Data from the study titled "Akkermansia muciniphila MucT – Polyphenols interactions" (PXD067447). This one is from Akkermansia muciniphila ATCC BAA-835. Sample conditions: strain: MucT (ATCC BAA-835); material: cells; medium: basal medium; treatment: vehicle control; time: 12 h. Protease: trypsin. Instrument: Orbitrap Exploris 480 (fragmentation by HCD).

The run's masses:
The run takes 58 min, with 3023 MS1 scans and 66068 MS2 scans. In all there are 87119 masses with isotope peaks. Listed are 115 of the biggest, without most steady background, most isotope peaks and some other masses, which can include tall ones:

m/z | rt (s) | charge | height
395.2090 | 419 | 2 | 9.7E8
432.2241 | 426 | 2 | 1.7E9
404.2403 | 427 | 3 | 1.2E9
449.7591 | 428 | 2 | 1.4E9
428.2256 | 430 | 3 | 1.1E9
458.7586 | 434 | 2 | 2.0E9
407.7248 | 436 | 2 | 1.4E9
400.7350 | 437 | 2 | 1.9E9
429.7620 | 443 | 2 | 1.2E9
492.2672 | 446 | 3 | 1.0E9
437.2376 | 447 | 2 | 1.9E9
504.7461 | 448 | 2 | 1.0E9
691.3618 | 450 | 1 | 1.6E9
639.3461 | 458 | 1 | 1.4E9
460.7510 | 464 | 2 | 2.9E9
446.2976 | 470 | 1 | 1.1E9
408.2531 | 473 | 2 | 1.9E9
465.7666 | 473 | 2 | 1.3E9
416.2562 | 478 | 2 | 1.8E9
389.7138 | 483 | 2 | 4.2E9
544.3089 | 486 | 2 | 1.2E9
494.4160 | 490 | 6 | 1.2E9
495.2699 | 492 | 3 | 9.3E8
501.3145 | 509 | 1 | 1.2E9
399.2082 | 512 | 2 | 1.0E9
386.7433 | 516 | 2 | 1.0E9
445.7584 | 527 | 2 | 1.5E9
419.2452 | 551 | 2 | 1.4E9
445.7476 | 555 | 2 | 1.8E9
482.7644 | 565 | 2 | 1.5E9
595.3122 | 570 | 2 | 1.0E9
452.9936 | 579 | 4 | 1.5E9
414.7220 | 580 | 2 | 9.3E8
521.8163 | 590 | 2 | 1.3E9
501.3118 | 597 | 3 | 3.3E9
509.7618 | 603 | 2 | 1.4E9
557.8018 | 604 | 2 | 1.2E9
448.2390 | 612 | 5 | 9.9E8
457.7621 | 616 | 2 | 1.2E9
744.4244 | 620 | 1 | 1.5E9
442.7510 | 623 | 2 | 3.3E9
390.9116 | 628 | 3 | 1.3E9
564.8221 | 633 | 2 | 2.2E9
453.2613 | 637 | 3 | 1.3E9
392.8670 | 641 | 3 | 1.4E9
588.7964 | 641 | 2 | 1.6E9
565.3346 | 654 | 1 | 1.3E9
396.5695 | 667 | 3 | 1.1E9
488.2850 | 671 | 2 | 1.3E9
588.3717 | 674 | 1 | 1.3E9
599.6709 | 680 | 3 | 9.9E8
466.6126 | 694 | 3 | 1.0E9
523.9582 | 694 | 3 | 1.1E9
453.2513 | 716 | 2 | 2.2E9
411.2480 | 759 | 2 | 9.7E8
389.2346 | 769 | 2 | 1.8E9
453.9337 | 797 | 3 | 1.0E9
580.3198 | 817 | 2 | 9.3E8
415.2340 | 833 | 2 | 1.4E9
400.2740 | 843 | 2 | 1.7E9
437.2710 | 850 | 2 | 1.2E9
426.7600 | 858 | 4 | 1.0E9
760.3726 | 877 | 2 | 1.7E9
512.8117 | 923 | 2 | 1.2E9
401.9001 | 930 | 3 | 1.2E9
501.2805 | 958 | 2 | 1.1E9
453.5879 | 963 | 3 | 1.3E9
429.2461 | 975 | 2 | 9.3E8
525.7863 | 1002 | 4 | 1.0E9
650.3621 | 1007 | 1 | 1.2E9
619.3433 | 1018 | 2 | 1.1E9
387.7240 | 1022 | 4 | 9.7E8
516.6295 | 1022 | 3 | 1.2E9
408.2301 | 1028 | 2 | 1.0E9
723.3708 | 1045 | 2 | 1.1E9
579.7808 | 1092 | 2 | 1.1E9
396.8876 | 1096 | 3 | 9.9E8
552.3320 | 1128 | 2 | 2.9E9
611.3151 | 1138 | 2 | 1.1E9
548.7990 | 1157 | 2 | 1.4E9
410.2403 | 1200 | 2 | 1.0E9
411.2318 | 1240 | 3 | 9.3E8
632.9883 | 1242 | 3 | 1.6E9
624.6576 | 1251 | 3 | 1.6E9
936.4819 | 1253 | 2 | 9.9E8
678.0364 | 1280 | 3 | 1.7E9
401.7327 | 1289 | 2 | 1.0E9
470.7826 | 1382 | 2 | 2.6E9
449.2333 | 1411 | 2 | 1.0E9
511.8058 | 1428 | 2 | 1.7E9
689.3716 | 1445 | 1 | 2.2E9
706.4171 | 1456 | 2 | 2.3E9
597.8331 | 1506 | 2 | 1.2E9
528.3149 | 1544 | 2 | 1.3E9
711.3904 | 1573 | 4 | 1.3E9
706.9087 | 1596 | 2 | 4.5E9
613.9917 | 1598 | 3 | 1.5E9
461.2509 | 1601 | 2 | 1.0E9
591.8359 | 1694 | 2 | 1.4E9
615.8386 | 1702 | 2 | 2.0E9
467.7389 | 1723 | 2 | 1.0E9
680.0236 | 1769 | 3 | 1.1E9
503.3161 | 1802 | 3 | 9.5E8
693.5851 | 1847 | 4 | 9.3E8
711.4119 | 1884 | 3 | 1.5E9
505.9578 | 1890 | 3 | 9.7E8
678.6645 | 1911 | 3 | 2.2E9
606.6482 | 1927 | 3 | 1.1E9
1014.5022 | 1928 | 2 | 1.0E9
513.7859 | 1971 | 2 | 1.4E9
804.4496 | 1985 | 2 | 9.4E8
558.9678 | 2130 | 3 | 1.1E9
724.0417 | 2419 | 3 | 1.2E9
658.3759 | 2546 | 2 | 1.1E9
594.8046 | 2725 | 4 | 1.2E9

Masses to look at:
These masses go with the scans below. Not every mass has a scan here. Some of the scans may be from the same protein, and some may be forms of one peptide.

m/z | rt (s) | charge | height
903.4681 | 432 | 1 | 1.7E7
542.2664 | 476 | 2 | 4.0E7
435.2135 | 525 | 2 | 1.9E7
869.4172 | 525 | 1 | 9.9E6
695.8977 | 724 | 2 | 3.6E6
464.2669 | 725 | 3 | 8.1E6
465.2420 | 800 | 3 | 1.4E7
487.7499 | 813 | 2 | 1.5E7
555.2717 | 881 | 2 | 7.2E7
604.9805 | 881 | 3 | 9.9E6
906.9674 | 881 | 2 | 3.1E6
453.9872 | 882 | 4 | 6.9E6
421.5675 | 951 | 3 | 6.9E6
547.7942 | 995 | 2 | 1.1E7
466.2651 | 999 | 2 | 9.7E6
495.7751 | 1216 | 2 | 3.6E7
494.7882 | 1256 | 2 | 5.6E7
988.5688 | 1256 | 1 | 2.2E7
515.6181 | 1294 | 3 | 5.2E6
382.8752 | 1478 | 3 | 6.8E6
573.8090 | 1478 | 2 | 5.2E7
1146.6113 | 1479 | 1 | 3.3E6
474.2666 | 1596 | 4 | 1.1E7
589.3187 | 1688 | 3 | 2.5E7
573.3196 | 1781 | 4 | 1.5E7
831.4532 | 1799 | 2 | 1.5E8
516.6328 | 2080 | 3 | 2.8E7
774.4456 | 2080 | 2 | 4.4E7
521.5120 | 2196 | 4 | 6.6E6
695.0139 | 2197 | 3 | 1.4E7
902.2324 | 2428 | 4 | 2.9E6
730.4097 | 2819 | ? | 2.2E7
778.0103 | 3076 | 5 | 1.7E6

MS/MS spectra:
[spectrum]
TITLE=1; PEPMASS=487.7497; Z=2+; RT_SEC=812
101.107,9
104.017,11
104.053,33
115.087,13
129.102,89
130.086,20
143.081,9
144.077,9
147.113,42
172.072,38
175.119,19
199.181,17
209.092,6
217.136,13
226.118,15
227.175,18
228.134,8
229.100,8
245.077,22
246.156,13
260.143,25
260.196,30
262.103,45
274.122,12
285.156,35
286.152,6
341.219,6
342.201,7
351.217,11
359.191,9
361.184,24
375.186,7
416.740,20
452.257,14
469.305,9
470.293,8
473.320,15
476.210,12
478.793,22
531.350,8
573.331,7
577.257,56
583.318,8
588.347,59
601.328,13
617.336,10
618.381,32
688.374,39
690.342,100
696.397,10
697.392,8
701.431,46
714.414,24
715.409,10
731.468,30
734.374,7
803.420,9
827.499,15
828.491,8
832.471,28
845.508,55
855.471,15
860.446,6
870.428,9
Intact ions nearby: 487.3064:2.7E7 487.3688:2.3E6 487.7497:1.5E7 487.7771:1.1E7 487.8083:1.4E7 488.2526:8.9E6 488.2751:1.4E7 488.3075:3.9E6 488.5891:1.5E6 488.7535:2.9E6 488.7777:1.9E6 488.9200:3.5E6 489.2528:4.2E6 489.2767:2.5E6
Best candidate: NGIITDGER
How sure: very strong
From: DNA-directed RNA polymerase subunit beta' (rpoC, B2UQY1)
Peak labels: 175.12 y1, 361.18 y3, 476.21 y4, 577.26 y5, 690.34 y6, 803.42 y7, 860.45 y8, 172.07 b2, 285.16 b3, 286.15 y2-H2O, 144.08 a2
Further peaks fit a co-eluting peptide: KNLSGTILK/2 at m/z 487.31, with 147.11 y1, 260.20 y2, 531.35 y5, 601.33 b6, 618.38 y6, 714.41 b7, 731.47 y7, 827.50 b8, 845.51 y8

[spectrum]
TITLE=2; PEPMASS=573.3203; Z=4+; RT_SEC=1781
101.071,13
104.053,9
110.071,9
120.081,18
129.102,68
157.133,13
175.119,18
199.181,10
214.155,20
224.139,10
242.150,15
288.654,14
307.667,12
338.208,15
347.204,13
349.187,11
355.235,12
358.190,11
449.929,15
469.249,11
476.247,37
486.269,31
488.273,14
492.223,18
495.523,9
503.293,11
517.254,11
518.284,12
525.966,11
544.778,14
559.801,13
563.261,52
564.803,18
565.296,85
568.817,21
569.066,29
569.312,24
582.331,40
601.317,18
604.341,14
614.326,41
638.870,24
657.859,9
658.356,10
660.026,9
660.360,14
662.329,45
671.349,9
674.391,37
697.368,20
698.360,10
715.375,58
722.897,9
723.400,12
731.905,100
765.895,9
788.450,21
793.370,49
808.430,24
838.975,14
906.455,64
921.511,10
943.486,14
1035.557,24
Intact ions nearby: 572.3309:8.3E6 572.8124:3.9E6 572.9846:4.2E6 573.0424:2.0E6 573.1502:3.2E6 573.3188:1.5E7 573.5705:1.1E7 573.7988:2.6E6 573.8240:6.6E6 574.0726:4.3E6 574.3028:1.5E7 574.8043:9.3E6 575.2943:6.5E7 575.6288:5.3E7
Best candidate: ERTVQTLDALKNLGFKEATR
How sure: very strong
From: DNA-directed RNA polymerase subunit beta' (rpoC, B2UQY1)
Peak labels: 175.12 y1, 347.20 y3, 476.25 y4, 604.34 y5, 808.43 y7, 921.51 y8, 1035.56 y9, 518.28 y9(2+), 582.33 y10(2+), 638.87 y11(2+), 674.39 y12(2+), 449.93 y12(3+), 731.91 y13(2+), 488.27 y13(3+), 788.45 y14(2+), 525.97 y14(3+), 838.98 y15(2+), 486.27 b4, 614.33 b5, 307.67 b5(2+), 715.38 b6, 358.19 b6(2+), 943.49 b8, 722.90 y13-H2O(2+), 697.37 b6-H2O, 349.19 b6-H2O(2+), 568.82 precursor-H2O(4+), 569.07 precursor-NH3(4+), 101.07 imm. Q, 120.08 imm. F, 569.31 precursor-NH3(4+) 13C, 723.40 y13-H2O(2+) 13C
Further peaks fit a co-eluting peptide: QLLMVAGMER/2 at m/z 574.30, with 242.15 b2, 355.24 b3, 492.22 y4, 563.26 y5, 662.33 y6, 793.37 y7, 906.46 y8

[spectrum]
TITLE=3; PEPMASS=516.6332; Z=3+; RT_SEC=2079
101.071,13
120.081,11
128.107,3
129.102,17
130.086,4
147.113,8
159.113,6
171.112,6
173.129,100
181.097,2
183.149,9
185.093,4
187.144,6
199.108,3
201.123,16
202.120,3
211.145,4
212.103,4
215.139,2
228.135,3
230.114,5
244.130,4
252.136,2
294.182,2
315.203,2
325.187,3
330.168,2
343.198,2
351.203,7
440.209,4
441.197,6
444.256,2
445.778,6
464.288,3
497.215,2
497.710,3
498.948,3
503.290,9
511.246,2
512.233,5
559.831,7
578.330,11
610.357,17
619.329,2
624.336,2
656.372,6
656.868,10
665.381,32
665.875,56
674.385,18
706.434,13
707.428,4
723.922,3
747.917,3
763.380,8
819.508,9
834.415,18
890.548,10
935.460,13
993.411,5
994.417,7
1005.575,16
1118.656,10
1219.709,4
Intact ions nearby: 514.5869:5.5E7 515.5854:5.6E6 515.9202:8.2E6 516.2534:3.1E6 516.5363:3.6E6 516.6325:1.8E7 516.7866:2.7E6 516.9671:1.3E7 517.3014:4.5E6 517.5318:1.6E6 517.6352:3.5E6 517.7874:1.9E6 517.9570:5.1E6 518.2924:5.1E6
Best candidate: TVQTLDALKNLGFK
How sure: very strong
From: DNA-directed RNA polymerase subunit beta' (rpoC, B2UQY1)
Peak labels: 147.11 y1, 294.18 y2, 351.20 y3, 464.29 y4, 578.33 y5, 819.51 y7, 890.55 y8, 445.78 y8(2+), 1005.58 y9, 503.29 y9(2+), 1118.66 y10, 559.83 y10(2+), 1219.71 y11, 610.36 y11(2+), 674.39 y12(2+), 723.92 y13(2+), 201.12 b2, 129.10 y1-H2O, 130.09 y1-NH3, 665.38 y12-H2O(2+), 665.88 y12-NH3(2+), 173.13 a2, 171.11 LG internal, 187.14 TL-CO internal, 202.12 QT-CO internal, 212.10 QT-H2O internal, 215.14 TL internal, 228.14 VQ internal, 230.11 QT internal, 325.19 QTL-H2O internal, 330.17 TLD internal, 343.20 QTL internal, 101.07 imm. Q, 120.08 imm. F

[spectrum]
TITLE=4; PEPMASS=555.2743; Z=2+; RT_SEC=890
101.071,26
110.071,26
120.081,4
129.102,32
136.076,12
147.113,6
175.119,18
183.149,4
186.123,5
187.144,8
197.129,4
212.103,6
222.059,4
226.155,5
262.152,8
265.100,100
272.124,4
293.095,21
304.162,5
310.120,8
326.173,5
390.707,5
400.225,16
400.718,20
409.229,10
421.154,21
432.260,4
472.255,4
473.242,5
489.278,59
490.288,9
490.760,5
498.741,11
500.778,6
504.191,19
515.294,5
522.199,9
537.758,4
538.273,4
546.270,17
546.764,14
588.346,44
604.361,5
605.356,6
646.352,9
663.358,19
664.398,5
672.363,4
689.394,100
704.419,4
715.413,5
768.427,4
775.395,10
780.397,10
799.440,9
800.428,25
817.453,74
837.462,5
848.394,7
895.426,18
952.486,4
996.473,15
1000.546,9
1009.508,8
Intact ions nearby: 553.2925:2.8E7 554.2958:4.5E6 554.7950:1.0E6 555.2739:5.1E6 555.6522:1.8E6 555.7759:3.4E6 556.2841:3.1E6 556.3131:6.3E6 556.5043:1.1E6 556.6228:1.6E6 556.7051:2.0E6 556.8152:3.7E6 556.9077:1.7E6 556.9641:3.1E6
Best candidate: (+26)-CYQTVGKER
How sure: strong
From: DNA-directed RNA polymerase subunit beta' (rpoC, B2UQY1)
Peak labels: 175.12 y1, 304.16 y2, 432.26 y3, 489.28 y4, 588.35 y5, 689.39 y6, 817.45 y7, 409.23 y7(2+), 490.76 y8(2+), 293.10 b2, 421.15 b3, 522.20 b4, 472.26 y4-NH3, 672.36 y6-NH3, 799.44 y7-H2O, 800.43 y7-NH3, 400.23 y7-H2O(2+), 400.72 y7-NH3(2+), 504.19 b4-H2O, 265.10 a2, 546.27 precursor-H2O(2+), 546.76 precursor-NH3(2+), 186.12 GK internal, 101.07 imm. Q, 136.08 imm. Y

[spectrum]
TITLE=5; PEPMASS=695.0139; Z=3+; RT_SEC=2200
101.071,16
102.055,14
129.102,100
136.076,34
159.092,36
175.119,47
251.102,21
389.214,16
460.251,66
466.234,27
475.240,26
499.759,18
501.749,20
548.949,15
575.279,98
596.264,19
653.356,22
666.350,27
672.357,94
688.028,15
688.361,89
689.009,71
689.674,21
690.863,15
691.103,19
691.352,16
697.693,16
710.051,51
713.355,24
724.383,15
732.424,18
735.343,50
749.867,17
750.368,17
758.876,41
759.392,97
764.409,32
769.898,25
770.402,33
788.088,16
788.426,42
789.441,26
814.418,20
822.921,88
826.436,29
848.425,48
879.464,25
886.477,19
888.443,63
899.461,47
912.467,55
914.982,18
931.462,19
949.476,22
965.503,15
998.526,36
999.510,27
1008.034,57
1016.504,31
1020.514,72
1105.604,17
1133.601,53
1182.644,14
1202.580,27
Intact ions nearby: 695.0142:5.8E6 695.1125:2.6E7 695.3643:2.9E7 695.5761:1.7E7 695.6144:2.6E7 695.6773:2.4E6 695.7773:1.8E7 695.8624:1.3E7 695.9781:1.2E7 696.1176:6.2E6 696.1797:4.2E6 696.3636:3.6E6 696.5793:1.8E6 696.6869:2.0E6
Best candidate: QMGDIIWRCYQTVGKER
How sure: strong
From: DNA-directed RNA polymerase subunit beta' (rpoC, B2UQY1)
Peak labels: 175.12 y1, 713.36 y11(2+), 769.90 y12(2+), 826.44 y13(2+), 912.47 y15(2+), 101.07 a1, 689.01 precursor-H2O(3+), 102.06 imm. E, 136.08 imm. Y, 159.09 imm. W, 770.40 y12(2+) 13C
Further peaks fit a co-eluting peptide: DYQRTALTAIKEGKWQEALDAVDR/4 at m/z 695.11, with 389.21 y3, 460.25 y4, 575.28 y5, 688.36 y6, 735.34 b6, 848.43 b7, 888.44 y8, 949.48 b8, 1016.50 y9, 1020.51 b9, 1133.60 b10, 1202.58 y10

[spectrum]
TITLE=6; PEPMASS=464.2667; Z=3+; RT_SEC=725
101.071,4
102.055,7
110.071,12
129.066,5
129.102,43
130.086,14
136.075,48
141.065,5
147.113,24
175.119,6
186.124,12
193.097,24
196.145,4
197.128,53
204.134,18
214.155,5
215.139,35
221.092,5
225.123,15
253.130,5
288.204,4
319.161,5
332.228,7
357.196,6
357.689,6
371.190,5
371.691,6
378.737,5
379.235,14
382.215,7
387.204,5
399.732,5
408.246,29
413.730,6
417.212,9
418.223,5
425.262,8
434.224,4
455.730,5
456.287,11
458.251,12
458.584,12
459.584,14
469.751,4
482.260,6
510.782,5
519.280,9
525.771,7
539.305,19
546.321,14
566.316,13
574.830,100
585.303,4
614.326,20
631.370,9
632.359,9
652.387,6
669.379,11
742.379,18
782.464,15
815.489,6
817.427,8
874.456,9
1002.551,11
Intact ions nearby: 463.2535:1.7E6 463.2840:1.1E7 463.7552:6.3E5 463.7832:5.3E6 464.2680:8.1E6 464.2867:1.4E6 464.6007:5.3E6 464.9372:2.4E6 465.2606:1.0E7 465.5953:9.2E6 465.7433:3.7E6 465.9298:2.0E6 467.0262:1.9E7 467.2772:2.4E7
Best candidate: ELGYINRNVGKK
How sure: very strong
From: DNA-directed RNA polymerase subunit beta' (rpoC, B2UQY1)
Peak labels: 147.11 y1, 332.23 y3, 815.49 y7, 408.25 y7(2+), 546.32 y9(2+), 574.83 y10(2+), 631.37 y11(2+), 129.10 y1-H2O, 130.09 y1-NH3, 399.73 y7-NH3(2+), 566.32 y10-NH3(2+), 225.12 b2-H2O, 614.33 b11-NH3(2+), 102.06 a1, 215.14 a2, 458.58 precursor-NH3(3+), 186.12 GK internal, 193.10 GY-CO internal, 221.09 GY internal, 136.08 imm. Y
Further peaks fit a co-eluting peptide: LRQTDQLNHLR/3 at m/z 465.26, with 175.12 y1, 288.20 y2, 425.26 y3, 539.31 y4, 652.39 y5, 742.38 b6

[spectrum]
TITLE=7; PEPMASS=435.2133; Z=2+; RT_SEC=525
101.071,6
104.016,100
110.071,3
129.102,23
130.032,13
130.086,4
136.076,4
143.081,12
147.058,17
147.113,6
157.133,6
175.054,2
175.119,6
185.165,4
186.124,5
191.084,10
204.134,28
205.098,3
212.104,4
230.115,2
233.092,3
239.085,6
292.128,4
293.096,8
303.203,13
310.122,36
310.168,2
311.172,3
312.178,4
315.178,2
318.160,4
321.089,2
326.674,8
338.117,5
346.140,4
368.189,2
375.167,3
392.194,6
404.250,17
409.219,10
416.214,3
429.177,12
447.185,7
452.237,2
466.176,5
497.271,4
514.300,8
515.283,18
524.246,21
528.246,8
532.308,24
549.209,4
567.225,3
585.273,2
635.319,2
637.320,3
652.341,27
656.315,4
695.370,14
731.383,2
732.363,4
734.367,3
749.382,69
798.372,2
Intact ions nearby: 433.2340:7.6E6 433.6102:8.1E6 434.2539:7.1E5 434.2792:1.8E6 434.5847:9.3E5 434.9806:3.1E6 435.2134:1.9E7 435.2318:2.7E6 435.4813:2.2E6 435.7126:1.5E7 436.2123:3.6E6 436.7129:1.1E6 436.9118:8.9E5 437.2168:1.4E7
Best candidate: C(pam)YQTVGK
How sure: strong
From: DNA-directed RNA polymerase subunit beta' (rpoC, B2UQY1)
Peak labels: 147.11 y1, 204.13 y2, 303.20 y3, 404.25 y4, 532.31 y5, 695.37 y6, 338.12 b2, 466.18 b3, 567.23 b4, 129.10 y1-H2O, 130.09 y1-NH3, 186.12 y2-H2O, 514.30 y5-H2O, 515.28 y5-NH3, 549.21 b4-H2O, 147.06 a1, 310.12 a2, 101.07 imm. Q, 136.08 imm. Y

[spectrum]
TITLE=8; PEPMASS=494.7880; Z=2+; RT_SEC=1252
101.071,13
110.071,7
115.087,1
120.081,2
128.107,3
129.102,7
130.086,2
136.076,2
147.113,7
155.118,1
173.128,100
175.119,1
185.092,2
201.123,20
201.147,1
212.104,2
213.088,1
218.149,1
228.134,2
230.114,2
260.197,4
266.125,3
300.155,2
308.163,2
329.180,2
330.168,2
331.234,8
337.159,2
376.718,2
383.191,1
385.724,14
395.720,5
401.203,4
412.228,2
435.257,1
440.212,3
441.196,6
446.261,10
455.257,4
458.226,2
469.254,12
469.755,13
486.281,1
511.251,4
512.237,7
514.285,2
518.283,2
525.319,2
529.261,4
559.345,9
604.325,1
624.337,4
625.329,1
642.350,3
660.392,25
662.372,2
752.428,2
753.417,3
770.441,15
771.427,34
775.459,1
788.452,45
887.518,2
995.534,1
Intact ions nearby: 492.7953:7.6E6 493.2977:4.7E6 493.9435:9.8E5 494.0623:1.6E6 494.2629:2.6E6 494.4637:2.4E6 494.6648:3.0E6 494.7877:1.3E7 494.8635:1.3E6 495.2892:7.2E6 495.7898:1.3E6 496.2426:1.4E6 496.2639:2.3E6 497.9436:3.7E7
Against scan 3, the neutral mass is about 559.32 Da lighter. Recurring here: that scan's b2 and y1. Moved by the same mass: that scan's y7 to 260.20 (y2 here), y8 to 331.23 (y3 here), y9 to 446.26 (y4 here), y10 to 559.35 (y5 here), y11 to 660.39 (y6 here).
Best candidate: TVQTLDALK
How sure: very strong
From: DNA-directed RNA polymerase subunit beta' (rpoC, B2UQY1)
Peak labels: 147.11 y1, 260.20 y2, 331.23 y3, 446.26 y4, 559.35 y5, 660.39 y6, 788.45 y7, 887.52 y8, 201.12 b2, 329.18 b3, 129.10 y1-H2O, 130.09 y1-NH3, 770.44 y7-H2O, 771.43 y7-NH3, 385.72 y7-H2O(2+), 435.26 y8-H2O(2+), 173.13 a2, 212.10 QT-H2O internal, 228.13 VQ internal, 230.11 QT internal, 300.16 LDA internal, 330.17 TLD internal, 401.20 TLDA internal, 458.23 QTLD internal, 101.07 imm. Q
Further peaks fit a co-eluting peptide: HQAPVTRFPPEPNGYLHIGHAK/5 at m/z 494.06, with 218.15 y2, 266.13 b2, 337.16 b3, 412.23 y4, 662.37 y6, 775.46 y7

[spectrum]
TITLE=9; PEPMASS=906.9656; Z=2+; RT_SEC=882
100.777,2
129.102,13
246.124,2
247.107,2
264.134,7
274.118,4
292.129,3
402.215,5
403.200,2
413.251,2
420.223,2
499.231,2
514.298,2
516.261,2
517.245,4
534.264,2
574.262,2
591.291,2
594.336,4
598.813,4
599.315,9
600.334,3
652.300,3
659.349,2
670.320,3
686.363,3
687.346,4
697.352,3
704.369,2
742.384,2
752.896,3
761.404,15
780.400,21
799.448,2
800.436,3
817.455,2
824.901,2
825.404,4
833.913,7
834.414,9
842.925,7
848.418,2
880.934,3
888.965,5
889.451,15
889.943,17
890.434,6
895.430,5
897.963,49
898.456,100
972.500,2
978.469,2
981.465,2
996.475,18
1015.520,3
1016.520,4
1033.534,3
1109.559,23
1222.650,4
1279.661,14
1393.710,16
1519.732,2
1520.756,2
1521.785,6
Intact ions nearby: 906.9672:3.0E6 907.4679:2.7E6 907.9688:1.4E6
Best candidate: QYKNGIITDGERYQK
How sure: very strong
From: DNA-directed RNA polymerase subunit beta' (rpoC, B2UQY1)
Peak labels: 594.34 y4, 780.40 y6, 895.43 y7, 996.48 y8, 1109.56 y9, 1222.65 y10, 1279.66 y11, 1393.71 y12, 697.35 y12(2+), 1521.79 y13, 761.40 y13(2+), 842.93 y14(2+), 292.13 b2, 420.22 b3, 534.26 b4, 591.29 b5, 704.37 b6, 817.46 b7, 1033.53 b9, 833.91 b14(2+), 129.10 y1-H2O, 978.47 y8-H2O, 752.90 y13-NH3(2+), 834.41 y14-NH3(2+), 274.12 b2-H2O, 402.22 b3-H2O, 403.20 b3-NH3, 516.26 b4-H2O, 517.25 b4-NH3, 574.26 b5-NH3, 686.36 b6-H2O, 687.35 b6-NH3, 799.45 b7-H2O, 800.44 b7-NH3, 1015.52 b9-H2O, 1016.52 b9-NH3, 1520.76 b13-H2O, 824.90 b14-H2O(2+), 825.40 b14-NH3(2+), 264.13 a2, 897.96 precursor-H2O(2+), 898.46 precursor-NH3(2+), 413.25 KNGI internal

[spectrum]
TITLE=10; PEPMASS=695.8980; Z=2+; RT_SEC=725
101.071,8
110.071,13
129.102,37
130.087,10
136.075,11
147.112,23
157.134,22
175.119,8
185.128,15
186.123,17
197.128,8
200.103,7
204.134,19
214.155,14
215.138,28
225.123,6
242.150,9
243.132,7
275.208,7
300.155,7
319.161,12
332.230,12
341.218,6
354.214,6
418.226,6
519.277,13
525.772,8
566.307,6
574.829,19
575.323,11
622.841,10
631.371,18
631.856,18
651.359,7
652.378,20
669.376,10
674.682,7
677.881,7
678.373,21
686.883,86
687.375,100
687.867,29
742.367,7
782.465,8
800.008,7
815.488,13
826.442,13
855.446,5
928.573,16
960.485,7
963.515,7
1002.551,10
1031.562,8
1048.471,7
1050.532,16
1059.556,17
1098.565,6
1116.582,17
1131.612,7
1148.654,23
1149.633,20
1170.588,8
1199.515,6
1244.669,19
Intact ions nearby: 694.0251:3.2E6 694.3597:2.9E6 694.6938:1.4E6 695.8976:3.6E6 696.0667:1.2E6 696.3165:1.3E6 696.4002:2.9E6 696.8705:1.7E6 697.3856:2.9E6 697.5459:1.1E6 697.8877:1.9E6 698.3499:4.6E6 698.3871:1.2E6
The same neutral mass as scan 6, at another charge and at about the same time. Recurring here: scan 6's y1, y3, y7, y10(2+) and y11(2+).
Best candidate: ELGYINRNVGKK
How sure: very strong
From: DNA-directed RNA polymerase subunit beta' (rpoC, B2UQY1)
Peak labels: 147.11 y1, 275.21 y2, 332.23 y3, 815.49 y7, 928.57 y8, 1148.65 y10, 574.83 y10(2+), 631.37 y11(2+), 243.13 b2, 300.16 b3, 960.49 b8, 1059.56 b9, 1116.58 b10, 1244.67 b11, 622.84 b11(2+), 129.10 y1-H2O, 130.09 y1-NH3, 1131.61 y10-NH3, 225.12 b2-H2O, 1098.57 b10-H2O, 215.14 a2, 1031.56 a9, 686.88 precursor-H2O(2+), 687.38 precursor-NH3(2+), 186.12 GK internal, 136.08 imm. Y

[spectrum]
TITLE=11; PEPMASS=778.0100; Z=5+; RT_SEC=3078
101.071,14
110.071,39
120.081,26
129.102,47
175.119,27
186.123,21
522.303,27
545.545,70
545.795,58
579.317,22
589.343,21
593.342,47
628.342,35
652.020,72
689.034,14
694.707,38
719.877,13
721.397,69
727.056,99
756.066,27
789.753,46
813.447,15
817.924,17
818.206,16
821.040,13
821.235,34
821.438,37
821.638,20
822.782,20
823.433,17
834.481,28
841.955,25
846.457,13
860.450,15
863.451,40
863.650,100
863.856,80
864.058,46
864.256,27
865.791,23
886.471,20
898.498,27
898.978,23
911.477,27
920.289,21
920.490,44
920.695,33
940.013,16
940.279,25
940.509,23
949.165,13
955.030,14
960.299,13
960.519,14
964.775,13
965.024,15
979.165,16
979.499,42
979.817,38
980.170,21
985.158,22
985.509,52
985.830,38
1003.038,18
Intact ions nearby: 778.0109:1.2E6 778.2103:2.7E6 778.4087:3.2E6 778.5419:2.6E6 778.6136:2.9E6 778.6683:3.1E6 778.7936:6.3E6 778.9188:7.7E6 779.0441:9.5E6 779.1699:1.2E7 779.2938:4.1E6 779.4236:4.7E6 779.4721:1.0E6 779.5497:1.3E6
Best candidate: QYKNGIITDGERYQKVVDIWTQTTDVIQAALYR
How sure: weak
From: DNA-directed RNA polymerase subunit beta' (rpoC, B2UQY1), if the peptide is right
Peak labels: 175.12 y1, 522.30 y4, 593.34 y5, 721.40 y6, 834.48 y7, 985.16 b25(3+), 101.07 a1

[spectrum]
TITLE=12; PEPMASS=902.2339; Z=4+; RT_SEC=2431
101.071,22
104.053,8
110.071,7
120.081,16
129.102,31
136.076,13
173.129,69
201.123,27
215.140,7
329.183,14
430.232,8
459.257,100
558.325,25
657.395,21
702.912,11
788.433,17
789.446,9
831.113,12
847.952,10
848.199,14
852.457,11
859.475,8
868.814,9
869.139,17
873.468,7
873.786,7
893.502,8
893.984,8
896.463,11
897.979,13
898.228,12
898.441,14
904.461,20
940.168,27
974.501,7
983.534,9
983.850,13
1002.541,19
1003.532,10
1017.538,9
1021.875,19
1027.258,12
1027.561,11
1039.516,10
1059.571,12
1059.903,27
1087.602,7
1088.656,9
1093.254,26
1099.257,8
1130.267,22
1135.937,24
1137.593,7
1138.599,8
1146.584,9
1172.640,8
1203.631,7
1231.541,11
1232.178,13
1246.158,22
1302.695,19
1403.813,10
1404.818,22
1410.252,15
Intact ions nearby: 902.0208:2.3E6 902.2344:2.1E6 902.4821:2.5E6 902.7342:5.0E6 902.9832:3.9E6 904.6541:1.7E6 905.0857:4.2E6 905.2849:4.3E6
Best candidate: TVQTLDALKNLGFKEATRSGCSIGIVDMVVPSQK
How sure: strong
From: DNA-directed RNA polymerase subunit beta' (rpoC, B2UQY1)
Peak labels: 459.26 y4, 558.33 y5, 657.40 y6, 788.43 y7, 1002.54 y9, 1172.64 y11, 974.50 y19(2+), 983.53 y28(3+), 1021.88 y29(3+), 1059.57 y30(3+), 1093.25 y31(3+), 1135.94 y32(3+), 201.12 b2, 329.18 b3, 430.23 b4, 1246.16 b24(2+), 831.11 b24(3+), 1302.70 b25(2+), 868.81 b25(3+), 940.17 b27(3+), 983.85 b28(3+), 129.10 y1-H2O, 173.13 a2, 897.98 precursor-NH3(4+), 215.14 TL internal, 101.07 imm. Q, 104.05 imm. M, 120.08 imm. F, 898.23 precursor-NH3(4+) 13C, 1059.90 y30(3+) 13C

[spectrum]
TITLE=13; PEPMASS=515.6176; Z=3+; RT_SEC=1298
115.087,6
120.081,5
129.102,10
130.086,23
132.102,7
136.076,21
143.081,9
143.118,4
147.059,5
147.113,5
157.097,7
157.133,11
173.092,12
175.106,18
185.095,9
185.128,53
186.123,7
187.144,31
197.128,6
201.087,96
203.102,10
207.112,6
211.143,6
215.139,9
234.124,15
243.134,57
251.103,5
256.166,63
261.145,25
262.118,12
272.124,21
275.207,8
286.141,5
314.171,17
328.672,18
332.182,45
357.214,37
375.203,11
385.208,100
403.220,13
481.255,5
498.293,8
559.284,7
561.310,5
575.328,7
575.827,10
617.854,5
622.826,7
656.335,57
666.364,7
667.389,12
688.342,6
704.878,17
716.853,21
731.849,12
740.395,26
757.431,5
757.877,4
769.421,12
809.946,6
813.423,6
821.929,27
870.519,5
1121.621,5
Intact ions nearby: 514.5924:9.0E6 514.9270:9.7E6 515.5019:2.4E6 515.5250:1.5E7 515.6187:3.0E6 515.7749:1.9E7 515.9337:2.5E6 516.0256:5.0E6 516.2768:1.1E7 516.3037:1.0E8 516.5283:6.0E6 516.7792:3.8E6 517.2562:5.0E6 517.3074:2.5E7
Best candidate: NVGKKQMGDIIWR
How sure: weak
From: DNA-directed RNA polymerase subunit beta' (rpoC, B2UQY1), if the peptide is right
Peak labels: 666.36 y11(2+), 385.21 b7-NH3(2+), 186.12 a2
Further peaks fit a co-eluting peptide: NFLPPESAR/2 at m/z 515.77, with 262.12 b2, 375.20 b3, 559.28 y5, 656.34 y6, 769.42 y7

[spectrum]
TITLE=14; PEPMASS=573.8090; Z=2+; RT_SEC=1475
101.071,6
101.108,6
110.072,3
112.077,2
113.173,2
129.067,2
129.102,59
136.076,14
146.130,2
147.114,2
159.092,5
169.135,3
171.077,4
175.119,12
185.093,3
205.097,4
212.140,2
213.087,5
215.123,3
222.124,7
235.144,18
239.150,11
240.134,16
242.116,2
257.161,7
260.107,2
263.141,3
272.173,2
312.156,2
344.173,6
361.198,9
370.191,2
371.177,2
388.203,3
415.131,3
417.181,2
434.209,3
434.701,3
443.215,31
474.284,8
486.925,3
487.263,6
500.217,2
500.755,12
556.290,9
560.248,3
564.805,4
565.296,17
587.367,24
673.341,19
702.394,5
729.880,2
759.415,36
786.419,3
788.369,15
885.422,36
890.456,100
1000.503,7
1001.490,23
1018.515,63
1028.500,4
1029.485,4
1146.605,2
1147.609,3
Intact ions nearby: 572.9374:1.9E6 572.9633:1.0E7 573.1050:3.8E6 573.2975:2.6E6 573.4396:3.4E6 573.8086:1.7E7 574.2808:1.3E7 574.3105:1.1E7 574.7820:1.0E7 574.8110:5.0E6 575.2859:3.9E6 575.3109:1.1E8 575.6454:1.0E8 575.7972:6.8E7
Best candidate: KQMGDIIWR
How sure: very strong
From: DNA-directed RNA polymerase subunit beta' (rpoC, B2UQY1)
Peak labels: 175.12 y1, 361.20 y2, 474.28 y3, 587.37 y4, 702.39 y5, 759.42 y6, 890.46 y7, 1018.52 y8, 257.16 b2, 388.20 b3, 560.25 b5, 673.34 b6, 786.42 b7, 344.17 y2-NH3, 1000.50 y8-H2O, 1001.49 y8-NH3, 500.76 y8-H2O(2+), 239.15 b2-H2O, 240.13 b2-NH3, 370.19 b3-H2O, 371.18 b3-NH3, 101.11 a1, 564.81 precursor-H2O(2+), 565.30 precursor-NH3(2+), 1146.61 precursor, 260.11 QM internal, 417.18 MGDI internal, 101.07 imm. Q, 159.09 imm. W

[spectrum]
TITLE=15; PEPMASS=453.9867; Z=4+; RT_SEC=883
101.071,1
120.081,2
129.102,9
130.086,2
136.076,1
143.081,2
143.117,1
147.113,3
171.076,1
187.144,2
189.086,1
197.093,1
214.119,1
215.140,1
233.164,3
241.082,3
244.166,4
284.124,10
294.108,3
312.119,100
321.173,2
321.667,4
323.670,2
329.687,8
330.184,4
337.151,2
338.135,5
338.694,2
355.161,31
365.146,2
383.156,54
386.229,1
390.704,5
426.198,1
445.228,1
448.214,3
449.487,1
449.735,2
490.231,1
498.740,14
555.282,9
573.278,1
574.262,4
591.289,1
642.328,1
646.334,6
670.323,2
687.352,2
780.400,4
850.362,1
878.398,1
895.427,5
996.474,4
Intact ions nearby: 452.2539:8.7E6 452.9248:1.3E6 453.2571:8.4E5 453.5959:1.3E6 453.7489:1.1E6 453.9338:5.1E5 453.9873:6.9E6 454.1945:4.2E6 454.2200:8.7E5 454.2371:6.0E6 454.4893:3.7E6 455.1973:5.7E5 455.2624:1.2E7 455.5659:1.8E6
Same neutral mass as scan 9, at another charge and at about the same time. Recurring here: scan 9's b5, y6, y7 and y8.
Best candidate: QYKNGIITDGERYQK
How sure: strong
From: DNA-directed RNA polymerase subunit beta' (rpoC, B2UQY1)
Peak labels: 147.11 y1, 780.40 y6, 390.70 y6(2+), 895.43 y7, 448.21 y7(2+), 996.47 y8, 498.74 y8(2+), 555.28 y9(2+), 591.29 b5, 129.10 y1-H2O, 130.09 y1-NH3, 878.40 y7-NH3, 490.23 y8-NH3(2+), 573.28 b5-H2O, 574.26 b5-NH3, 687.35 b6-NH3, 101.07 a1, 449.49 precursor-H2O(4+), 449.74 precursor-NH3(4+), 136.08 imm. Y

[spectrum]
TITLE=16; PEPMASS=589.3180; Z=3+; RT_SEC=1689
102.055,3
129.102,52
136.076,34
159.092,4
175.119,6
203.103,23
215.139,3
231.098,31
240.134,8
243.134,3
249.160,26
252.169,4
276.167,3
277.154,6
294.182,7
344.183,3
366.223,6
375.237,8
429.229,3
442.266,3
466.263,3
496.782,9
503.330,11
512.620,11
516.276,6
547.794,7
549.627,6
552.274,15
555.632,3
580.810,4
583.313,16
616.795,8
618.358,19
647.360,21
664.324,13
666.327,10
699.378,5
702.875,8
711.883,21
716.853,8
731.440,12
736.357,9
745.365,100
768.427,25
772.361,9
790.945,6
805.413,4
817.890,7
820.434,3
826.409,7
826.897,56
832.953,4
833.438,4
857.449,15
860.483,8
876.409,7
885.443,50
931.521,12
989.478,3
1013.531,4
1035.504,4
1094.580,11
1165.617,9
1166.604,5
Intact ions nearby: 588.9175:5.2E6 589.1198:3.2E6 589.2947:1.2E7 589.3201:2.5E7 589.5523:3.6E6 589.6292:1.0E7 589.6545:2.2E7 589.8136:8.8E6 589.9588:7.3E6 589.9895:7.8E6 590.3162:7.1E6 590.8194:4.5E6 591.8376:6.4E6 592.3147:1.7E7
Best candidate: TEIEKAYAELDKVTR
How sure: very strong
From: DNA-directed RNA polymerase subunit beta' (rpoC, B2UQY1)
Peak labels: 175.12 y1, 276.17 y2, 375.24 y3, 503.33 y4, 252.17 y4(2+), 618.36 y5, 731.44 y6, 366.22 y6(2+), 860.48 y7, 931.52 y8, 466.26 y8(2+), 1094.58 y9, 547.79 y9(2+), 1165.62 y10, 583.31 y10(2+), 647.36 y11(2+), 711.88 y12(2+), 768.43 y13(2+), 512.62 y13(3+), 832.95 y14(2+), 555.63 y14(3+), 231.10 b2, 344.18 b3, 1035.50 b9, 702.88 y12-H2O(2+), 203.10 a2, 442.27 IEKA internal, 102.06 imm. E, 136.08 imm. Y

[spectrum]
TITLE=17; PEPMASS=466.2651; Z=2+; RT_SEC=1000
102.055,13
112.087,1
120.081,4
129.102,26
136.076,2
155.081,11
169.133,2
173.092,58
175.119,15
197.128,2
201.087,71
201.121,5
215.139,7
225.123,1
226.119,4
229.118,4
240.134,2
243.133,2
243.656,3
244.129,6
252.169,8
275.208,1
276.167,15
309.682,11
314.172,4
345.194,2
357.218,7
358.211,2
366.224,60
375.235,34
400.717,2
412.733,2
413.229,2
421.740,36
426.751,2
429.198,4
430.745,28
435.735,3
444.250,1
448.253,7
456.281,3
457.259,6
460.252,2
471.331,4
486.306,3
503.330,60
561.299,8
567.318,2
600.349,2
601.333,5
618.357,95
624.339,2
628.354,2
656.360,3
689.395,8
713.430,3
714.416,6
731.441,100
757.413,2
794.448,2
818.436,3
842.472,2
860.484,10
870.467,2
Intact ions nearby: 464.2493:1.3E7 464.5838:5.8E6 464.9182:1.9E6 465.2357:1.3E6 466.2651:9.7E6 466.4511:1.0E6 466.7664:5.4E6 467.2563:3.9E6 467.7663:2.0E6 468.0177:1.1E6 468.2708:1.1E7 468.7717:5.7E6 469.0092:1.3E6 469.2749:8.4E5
Relative to scan 16, the neutral mass is about 834.42 Da lighter. Shared peaks include scan 16's y2, y3, y4, y4(2+), y5, y6, y6(2+) and y7. Shifted by that mass: scan 16's b9 to 201.09 (b2 here).
Best candidate: AELDKVTR
How sure: very strong
From: DNA-directed RNA polymerase subunit beta' (rpoC, B2UQY1)
Peak labels: 175.12 y1, 276.17 y2, 375.24 y3, 503.33 y4, 252.17 y4(2+), 618.36 y5, 309.68 y5(2+), 731.44 y6, 366.22 y6(2+), 860.48 y7, 430.75 y7(2+), 201.09 b2, 314.17 b3, 429.20 b4, 656.36 b6, 757.41 b7, 358.21 y3-NH3, 486.31 y4-NH3, 243.66 y4-NH3(2+), 600.35 y5-H2O, 601.33 y5-NH3, 713.43 y6-H2O, 714.42 y6-NH3, 842.47 y7-H2O, 421.74 y7-H2O(2+), 173.09 a2, 457.26 precursor-H2O(2+), 215.14 EL-CO internal, 225.12 EL-H2O internal, 229.12 LD internal, 243.13 EL internal, 244.13 DK internal, 456.28 LDKV internal, 102.06 imm. E, 112.09 imm. R-NH3

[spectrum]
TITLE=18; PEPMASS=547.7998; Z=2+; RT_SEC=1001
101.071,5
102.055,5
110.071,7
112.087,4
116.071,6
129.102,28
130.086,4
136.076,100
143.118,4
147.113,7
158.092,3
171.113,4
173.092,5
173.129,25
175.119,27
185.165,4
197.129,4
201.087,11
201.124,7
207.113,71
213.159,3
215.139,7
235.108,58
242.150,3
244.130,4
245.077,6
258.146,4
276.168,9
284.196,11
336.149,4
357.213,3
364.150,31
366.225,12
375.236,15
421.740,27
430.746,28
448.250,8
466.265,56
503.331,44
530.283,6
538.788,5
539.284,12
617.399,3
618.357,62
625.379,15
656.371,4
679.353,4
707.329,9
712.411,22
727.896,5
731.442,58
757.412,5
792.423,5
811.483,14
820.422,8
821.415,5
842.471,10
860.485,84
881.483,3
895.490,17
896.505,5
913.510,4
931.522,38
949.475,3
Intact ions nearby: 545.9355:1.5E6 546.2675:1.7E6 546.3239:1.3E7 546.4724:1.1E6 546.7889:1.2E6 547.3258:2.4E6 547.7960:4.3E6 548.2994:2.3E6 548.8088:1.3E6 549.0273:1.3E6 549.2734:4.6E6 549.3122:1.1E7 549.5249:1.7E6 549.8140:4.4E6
Compared with scan 17, this peptide measures about 163.07 Da heavier. The peaks in common include scan 17's y2, y3, y4, y5, y6, y6(2+), y7 and y7(2+). Moved by the same mass: that scan's b2 to 364.15 (b3 here).
Best candidate: YAELDKVTR
How sure: very strong
From: DNA-directed RNA polymerase subunit beta' (rpoC, B2UQY1)
Peak labels: 175.12 y1, 276.17 y2, 375.24 y3, 503.33 y4, 618.36 y5, 731.44 y6, 366.23 y6(2+), 860.49 y7, 430.75 y7(2+), 931.52 y8, 466.27 y8(2+), 235.11 b2, 364.15 b3, 158.09 y1-NH3, 842.47 y7-H2O, 421.74 y7-H2O(2+), 913.51 y8-H2O, 207.11 a2, 538.79 precursor-H2O(2+), 539.28 precursor-NH3(2+), 173.09 AE-CO internal, 173.13 VT-CO internal, 201.09 AE internal, 201.12 VT internal, 244.13 DK internal, 357.21 LDK internal, 102.06 imm. E, 112.09 imm. R-NH3, 136.08 imm. Y

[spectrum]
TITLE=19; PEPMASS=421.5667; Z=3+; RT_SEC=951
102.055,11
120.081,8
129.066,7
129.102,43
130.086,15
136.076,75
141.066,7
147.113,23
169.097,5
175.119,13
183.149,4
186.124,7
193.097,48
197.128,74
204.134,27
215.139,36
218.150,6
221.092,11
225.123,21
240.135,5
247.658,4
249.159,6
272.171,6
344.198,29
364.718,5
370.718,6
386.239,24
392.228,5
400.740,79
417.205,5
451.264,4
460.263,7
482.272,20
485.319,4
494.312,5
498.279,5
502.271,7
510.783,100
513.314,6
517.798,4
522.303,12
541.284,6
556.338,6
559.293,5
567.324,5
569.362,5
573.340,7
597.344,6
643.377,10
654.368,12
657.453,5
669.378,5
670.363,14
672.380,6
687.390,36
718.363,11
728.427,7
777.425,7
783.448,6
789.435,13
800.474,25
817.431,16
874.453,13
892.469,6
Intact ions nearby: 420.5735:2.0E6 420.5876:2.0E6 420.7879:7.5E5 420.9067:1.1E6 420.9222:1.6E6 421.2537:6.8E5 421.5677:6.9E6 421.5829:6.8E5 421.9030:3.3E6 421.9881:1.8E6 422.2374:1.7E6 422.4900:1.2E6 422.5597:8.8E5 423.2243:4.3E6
Compared with scan 6, the neutral mass is about 128.10 Da lighter. Recurring here: that scan's y1. Moved by the same mass, divided by the ion's charge: that scan's y3 to 204.13 (y2 here), y7 to 687.39 (y6 here), y7(2+) to 344.20 (y6(2+) here), y9(2+) to 482.27 (y8(2+) here), y10(2+) to 510.78 (y9(2+) here).
Best candidate: ELGYINRNVGK
How sure: very strong
From: DNA-directed RNA polymerase subunit beta' (rpoC, B2UQY1)
Peak labels: 147.11 y1, 204.13 y2, 687.39 y6, 344.20 y6(2+), 800.47 y7, 400.74 y7(2+), 482.27 y8(2+), 510.78 y9(2+), 567.32 y10(2+), 129.10 y1-H2O, 130.09 y1-NH3, 186.12 y2-H2O, 670.36 y6-NH3, 783.45 y7-NH3, 392.23 y7-NH3(2+), 502.27 y9-NH3(2+), 225.12 b2-H2O, 102.06 a1, 215.14 a2, 193.10 GY-CO internal, 221.09 GY internal, 498.28 INRN internal, 136.08 imm. Y

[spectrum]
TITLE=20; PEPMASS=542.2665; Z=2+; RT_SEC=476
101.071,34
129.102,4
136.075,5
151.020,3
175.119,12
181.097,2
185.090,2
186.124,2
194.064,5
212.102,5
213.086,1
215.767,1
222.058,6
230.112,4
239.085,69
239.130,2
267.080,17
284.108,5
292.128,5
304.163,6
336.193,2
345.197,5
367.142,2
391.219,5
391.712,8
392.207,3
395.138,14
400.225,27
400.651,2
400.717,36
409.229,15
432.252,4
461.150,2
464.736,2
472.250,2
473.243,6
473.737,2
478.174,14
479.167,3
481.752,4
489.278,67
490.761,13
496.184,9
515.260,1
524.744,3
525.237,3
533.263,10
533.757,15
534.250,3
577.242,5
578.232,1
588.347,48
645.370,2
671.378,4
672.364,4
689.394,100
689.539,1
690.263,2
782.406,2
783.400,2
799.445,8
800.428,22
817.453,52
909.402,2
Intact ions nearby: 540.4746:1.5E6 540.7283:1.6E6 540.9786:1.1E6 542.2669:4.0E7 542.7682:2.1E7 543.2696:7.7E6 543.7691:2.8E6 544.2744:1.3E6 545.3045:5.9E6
Against scan 4, the neutral mass is about 26.02 Da lighter. Recurring here: scan 4's y2, y3, y4, y5, y6, y7, y7(2+) and y8(2+). Shifted by that mass: scan 4's b2 to 267.08, b3 to 395.14, b4 to 496.18.
Best candidate: CYQTVGKER
How sure: very strong
From: DNA-directed RNA polymerase subunit beta' (rpoC, B2UQY1)
Peak labels: 175.12 y1, 304.16 y2, 432.25 y3, 489.28 y4, 588.35 y5, 689.39 y6, 345.20 y6(2+), 817.45 y7, 409.23 y7(2+), 490.76 y8(2+), 267.08 b2, 395.14 b3, 496.18 b4, 472.25 y4-NH3, 671.38 y6-H2O, 672.36 y6-NH3, 336.19 y6-H2O(2+), 799.45 y7-H2O, 800.43 y7-NH3, 400.23 y7-H2O(2+), 400.72 y7-NH3(2+), 481.75 y8-H2O(2+), 478.17 b4-H2O, 577.24 b5-H2O, 578.23 b5-NH3, 239.09 a2, 367.14 a3, 533.26 precursor-H2O(2+), 533.76 precursor-NH3(2+), 186.12 GK internal, 212.10 QT-H2O internal, 230.11 QT internal, 292.13 YQ internal, 101.07 imm. Q, 136.08 imm. Y

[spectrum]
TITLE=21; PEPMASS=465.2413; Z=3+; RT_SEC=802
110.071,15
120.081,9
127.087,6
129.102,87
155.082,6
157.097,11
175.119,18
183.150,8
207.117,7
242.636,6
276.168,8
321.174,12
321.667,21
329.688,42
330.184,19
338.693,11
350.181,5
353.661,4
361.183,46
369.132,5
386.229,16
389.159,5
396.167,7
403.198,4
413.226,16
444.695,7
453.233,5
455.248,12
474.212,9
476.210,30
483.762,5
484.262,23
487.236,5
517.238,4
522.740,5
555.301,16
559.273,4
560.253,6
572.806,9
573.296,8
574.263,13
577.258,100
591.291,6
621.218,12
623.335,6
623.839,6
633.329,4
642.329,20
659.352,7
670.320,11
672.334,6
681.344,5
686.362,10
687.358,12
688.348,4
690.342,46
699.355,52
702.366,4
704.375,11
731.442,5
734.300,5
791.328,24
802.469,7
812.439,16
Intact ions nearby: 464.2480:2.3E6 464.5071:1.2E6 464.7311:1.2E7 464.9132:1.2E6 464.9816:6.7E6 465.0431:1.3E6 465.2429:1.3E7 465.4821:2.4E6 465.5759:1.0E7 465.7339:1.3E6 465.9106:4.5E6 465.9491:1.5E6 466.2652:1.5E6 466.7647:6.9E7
Against scan 9, the neutral mass is about 419.21 Da lighter. Recurring here: that scan's b5 and b6. Shifted by that mass: scan 9's y4 to 175.12 (y1 here), y6 to 361.18 (y3 here), y7 to 476.21 (y4 here), y8 to 577.26 (y5 here), y9 to 690.34 (y6 here).
Best candidate: QYKNGIITDGER
How sure: very strong
From: DNA-directed RNA polymerase subunit beta' (rpoC, B2UQY1)
Peak labels: 175.12 y1, 361.18 y3, 476.21 y4, 577.26 y5, 690.34 y6, 633.33 y11(2+), 591.29 b5, 704.38 b6, 672.33 y6-H2O, 403.20 b3-NH3, 517.24 b4-NH3, 574.26 b5-NH3, 686.36 b6-H2O
Further peaks fit a co-eluting peptide: GVCQHHDLGPLGSAAHTR/4 at m/z 464.73, with 157.10 b2, 276.17 y2, 413.23 y3, 484.26 y4, 555.30 y5, 642.33 y6, 699.36 y7, 812.44 y8

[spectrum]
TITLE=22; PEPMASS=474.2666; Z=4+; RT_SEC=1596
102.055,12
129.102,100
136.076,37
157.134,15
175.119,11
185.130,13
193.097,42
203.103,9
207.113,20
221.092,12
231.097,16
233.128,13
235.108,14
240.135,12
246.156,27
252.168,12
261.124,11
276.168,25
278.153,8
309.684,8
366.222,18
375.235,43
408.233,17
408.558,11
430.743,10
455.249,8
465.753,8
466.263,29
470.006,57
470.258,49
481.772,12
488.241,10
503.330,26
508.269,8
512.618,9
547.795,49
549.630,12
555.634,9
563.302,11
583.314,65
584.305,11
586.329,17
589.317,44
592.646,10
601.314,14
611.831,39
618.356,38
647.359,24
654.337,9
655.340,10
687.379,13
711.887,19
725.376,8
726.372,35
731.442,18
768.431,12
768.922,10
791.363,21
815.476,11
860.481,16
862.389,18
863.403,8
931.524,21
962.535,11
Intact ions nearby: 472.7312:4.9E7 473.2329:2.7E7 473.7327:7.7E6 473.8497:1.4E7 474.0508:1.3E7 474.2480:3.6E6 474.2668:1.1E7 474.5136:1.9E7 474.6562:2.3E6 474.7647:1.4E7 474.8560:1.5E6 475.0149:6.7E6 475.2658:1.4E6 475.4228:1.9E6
Compared with scan 16, this peptide measures about 128.11 Da heavier. Recurring here: that scan's y8(2+), y9(2+), y10(2+), y11(2+), y12(2+), y13(2+), y13(3+) and y14(3+).
Best candidate: KTEIEKAYAELDKVTR
How sure: strong
From: DNA-directed RNA polymerase subunit beta' (rpoC, B2UQY1)
Peak labels: 175.12 y1, 276.17 y2, 375.24 y3, 503.33 y4, 252.17 y4(2+), 618.36 y5, 309.68 y5(2+), 731.44 y6, 366.22 y6(2+), 860.48 y7, 430.74 y7(2+), 931.52 y8, 466.26 y8(2+), 547.80 y9(2+), 583.31 y10(2+), 647.36 y11(2+), 711.89 y12(2+), 768.43 y13(2+), 512.62 y13(3+), 555.63 y14(3+), 589.32 y15(3+), 601.31 b5, 455.25 b4-NH3, 470.01 precursor-NH3(4+), 203.10 TE-CO internal, 207.11 AY-CO internal, 231.10 TE internal, 235.11 AY internal, 102.06 imm. E, 136.08 imm. Y
Further peaks fit a co-eluting peptide: IAGEVKDFDPAPYFKTPKDAR/5 at m/z 473.85, with 185.13 b2, 246.16 y2, 470.26 b5, 586.33 y5, 687.38 y6, 815.48 y7, 962.54 y8

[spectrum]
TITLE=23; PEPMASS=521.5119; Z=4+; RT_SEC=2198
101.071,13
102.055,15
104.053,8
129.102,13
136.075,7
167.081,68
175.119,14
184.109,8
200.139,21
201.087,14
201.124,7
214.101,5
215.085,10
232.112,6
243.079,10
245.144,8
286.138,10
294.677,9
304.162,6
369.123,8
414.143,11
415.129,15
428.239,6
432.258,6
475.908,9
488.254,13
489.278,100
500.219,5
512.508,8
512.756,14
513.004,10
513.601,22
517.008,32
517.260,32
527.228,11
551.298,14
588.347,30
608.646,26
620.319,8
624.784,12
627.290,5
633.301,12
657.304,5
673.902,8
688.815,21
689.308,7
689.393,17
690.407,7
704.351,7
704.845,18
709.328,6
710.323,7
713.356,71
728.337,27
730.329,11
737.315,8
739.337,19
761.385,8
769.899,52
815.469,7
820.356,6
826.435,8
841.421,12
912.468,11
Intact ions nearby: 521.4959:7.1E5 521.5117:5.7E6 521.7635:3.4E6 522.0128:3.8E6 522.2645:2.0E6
The same neutral mass as scan 5, in a different charge state and at about the same time. The peaks in common include scan 5's y1, y11(2+), y12(2+), y13(2+) and y15(2+).
Best candidate: QMGDIIWRCYQTVGKER
How sure: very strong
From: DNA-directed RNA polymerase subunit beta' (rpoC, B2UQY1)
Peak labels: 175.12 y1, 304.16 y2, 432.26 y3, 489.28 y4, 245.14 y4(2+), 588.35 y5, 294.68 y5(2+), 689.39 y6, 620.32 y10(2+), 713.36 y11(2+), 475.91 y11(3+), 769.90 y12(2+), 513.60 y12(3+), 826.44 y13(2+), 551.30 y13(3+), 912.47 y15(2+), 608.65 y15(3+), 704.35 y11-H2O(2+), 704.85 y11-NH3(2+), 761.39 y12-NH3(2+), 243.08 b2-NH3, 414.14 b4-H2O, 415.13 b4-NH3, 527.23 b5-H2O, 624.78 b10-H2O(2+), 688.82 b11-H2O(2+), 689.31 b11-NH3(2+), 739.34 b12-H2O(2+), 101.07 a1, 232.11 a2, 517.01 precursor-H2O(4+), 517.26 precursor-NH3(4+), 201.12 TV internal, 286.14 GDI internal, 102.06 imm. E, 104.05 imm. M, 136.08 imm. Y

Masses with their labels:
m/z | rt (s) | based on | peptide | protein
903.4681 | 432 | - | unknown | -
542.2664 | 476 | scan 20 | CYQTVGKER | rpoC
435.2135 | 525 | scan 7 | C(pam)YQTVGK | rpoC
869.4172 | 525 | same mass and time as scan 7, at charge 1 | C(pam)YQTVGK | rpoC
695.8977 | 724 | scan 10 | ELGYINRNVGKK | rpoC
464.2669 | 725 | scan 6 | ELGYINRNVGKK | rpoC
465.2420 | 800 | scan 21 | QYKNGIITDGER | rpoC
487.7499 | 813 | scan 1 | NGIITDGER | rpoC
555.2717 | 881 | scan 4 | (+26)-CYQTVGKER | rpoC
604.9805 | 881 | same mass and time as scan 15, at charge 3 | QYKNGIITDGERYQK | rpoC
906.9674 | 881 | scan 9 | QYKNGIITDGERYQK | rpoC
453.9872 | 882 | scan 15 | QYKNGIITDGERYQK | rpoC
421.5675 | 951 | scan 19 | ELGYINRNVGK | rpoC
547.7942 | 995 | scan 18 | YAELDKVTR | rpoC
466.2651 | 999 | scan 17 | AELDKVTR | rpoC
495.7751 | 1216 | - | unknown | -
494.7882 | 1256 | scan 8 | TVQTLDALK | rpoC
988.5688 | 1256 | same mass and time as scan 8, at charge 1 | TVQTLDALK | rpoC
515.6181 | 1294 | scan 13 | NVGKKQMGDIIWR (uncertain) | rpoC, if the peptide is right
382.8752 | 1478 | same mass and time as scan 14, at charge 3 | KQMGDIIWR | rpoC
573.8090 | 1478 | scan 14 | KQMGDIIWR | rpoC
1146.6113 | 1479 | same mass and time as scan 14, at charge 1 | KQMGDIIWR | rpoC
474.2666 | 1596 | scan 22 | KTEIEKAYAELDKVTR | rpoC
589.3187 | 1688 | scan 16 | TEIEKAYAELDKVTR | rpoC
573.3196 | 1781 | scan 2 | ERTVQTLDALKNLGFKEATR | rpoC
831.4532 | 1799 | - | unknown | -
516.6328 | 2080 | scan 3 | TVQTLDALKNLGFK | rpoC
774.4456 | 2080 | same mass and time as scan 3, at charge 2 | TVQTLDALKNLGFK | rpoC
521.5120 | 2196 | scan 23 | QMGDIIWRCYQTVGKER | rpoC
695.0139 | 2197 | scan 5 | QMGDIIWRCYQTVGKER | rpoC
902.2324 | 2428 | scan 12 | TVQTLDALKNLGFKEATRSGCSIGIVDMVVPSQK | rpoC
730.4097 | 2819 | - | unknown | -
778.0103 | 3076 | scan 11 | QYKNGIITDGERYQKVVDIWTQTTDVIQAALYR (uncertain) | rpoC, if the peptide is right

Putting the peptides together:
- Scans 1, 2, 3, 4, 5, 6, 7, 8, 9, 10, 12, 14, 15, 16, 17, 18, 19, 20, 21, 22 and 23: 17 peptides of DNA-directed RNA polymerase subunit beta' (rpoC, B2UQY1). These scans cover residues 599-692 of its 1398 residues. Scans 11 and 13 may belong here too.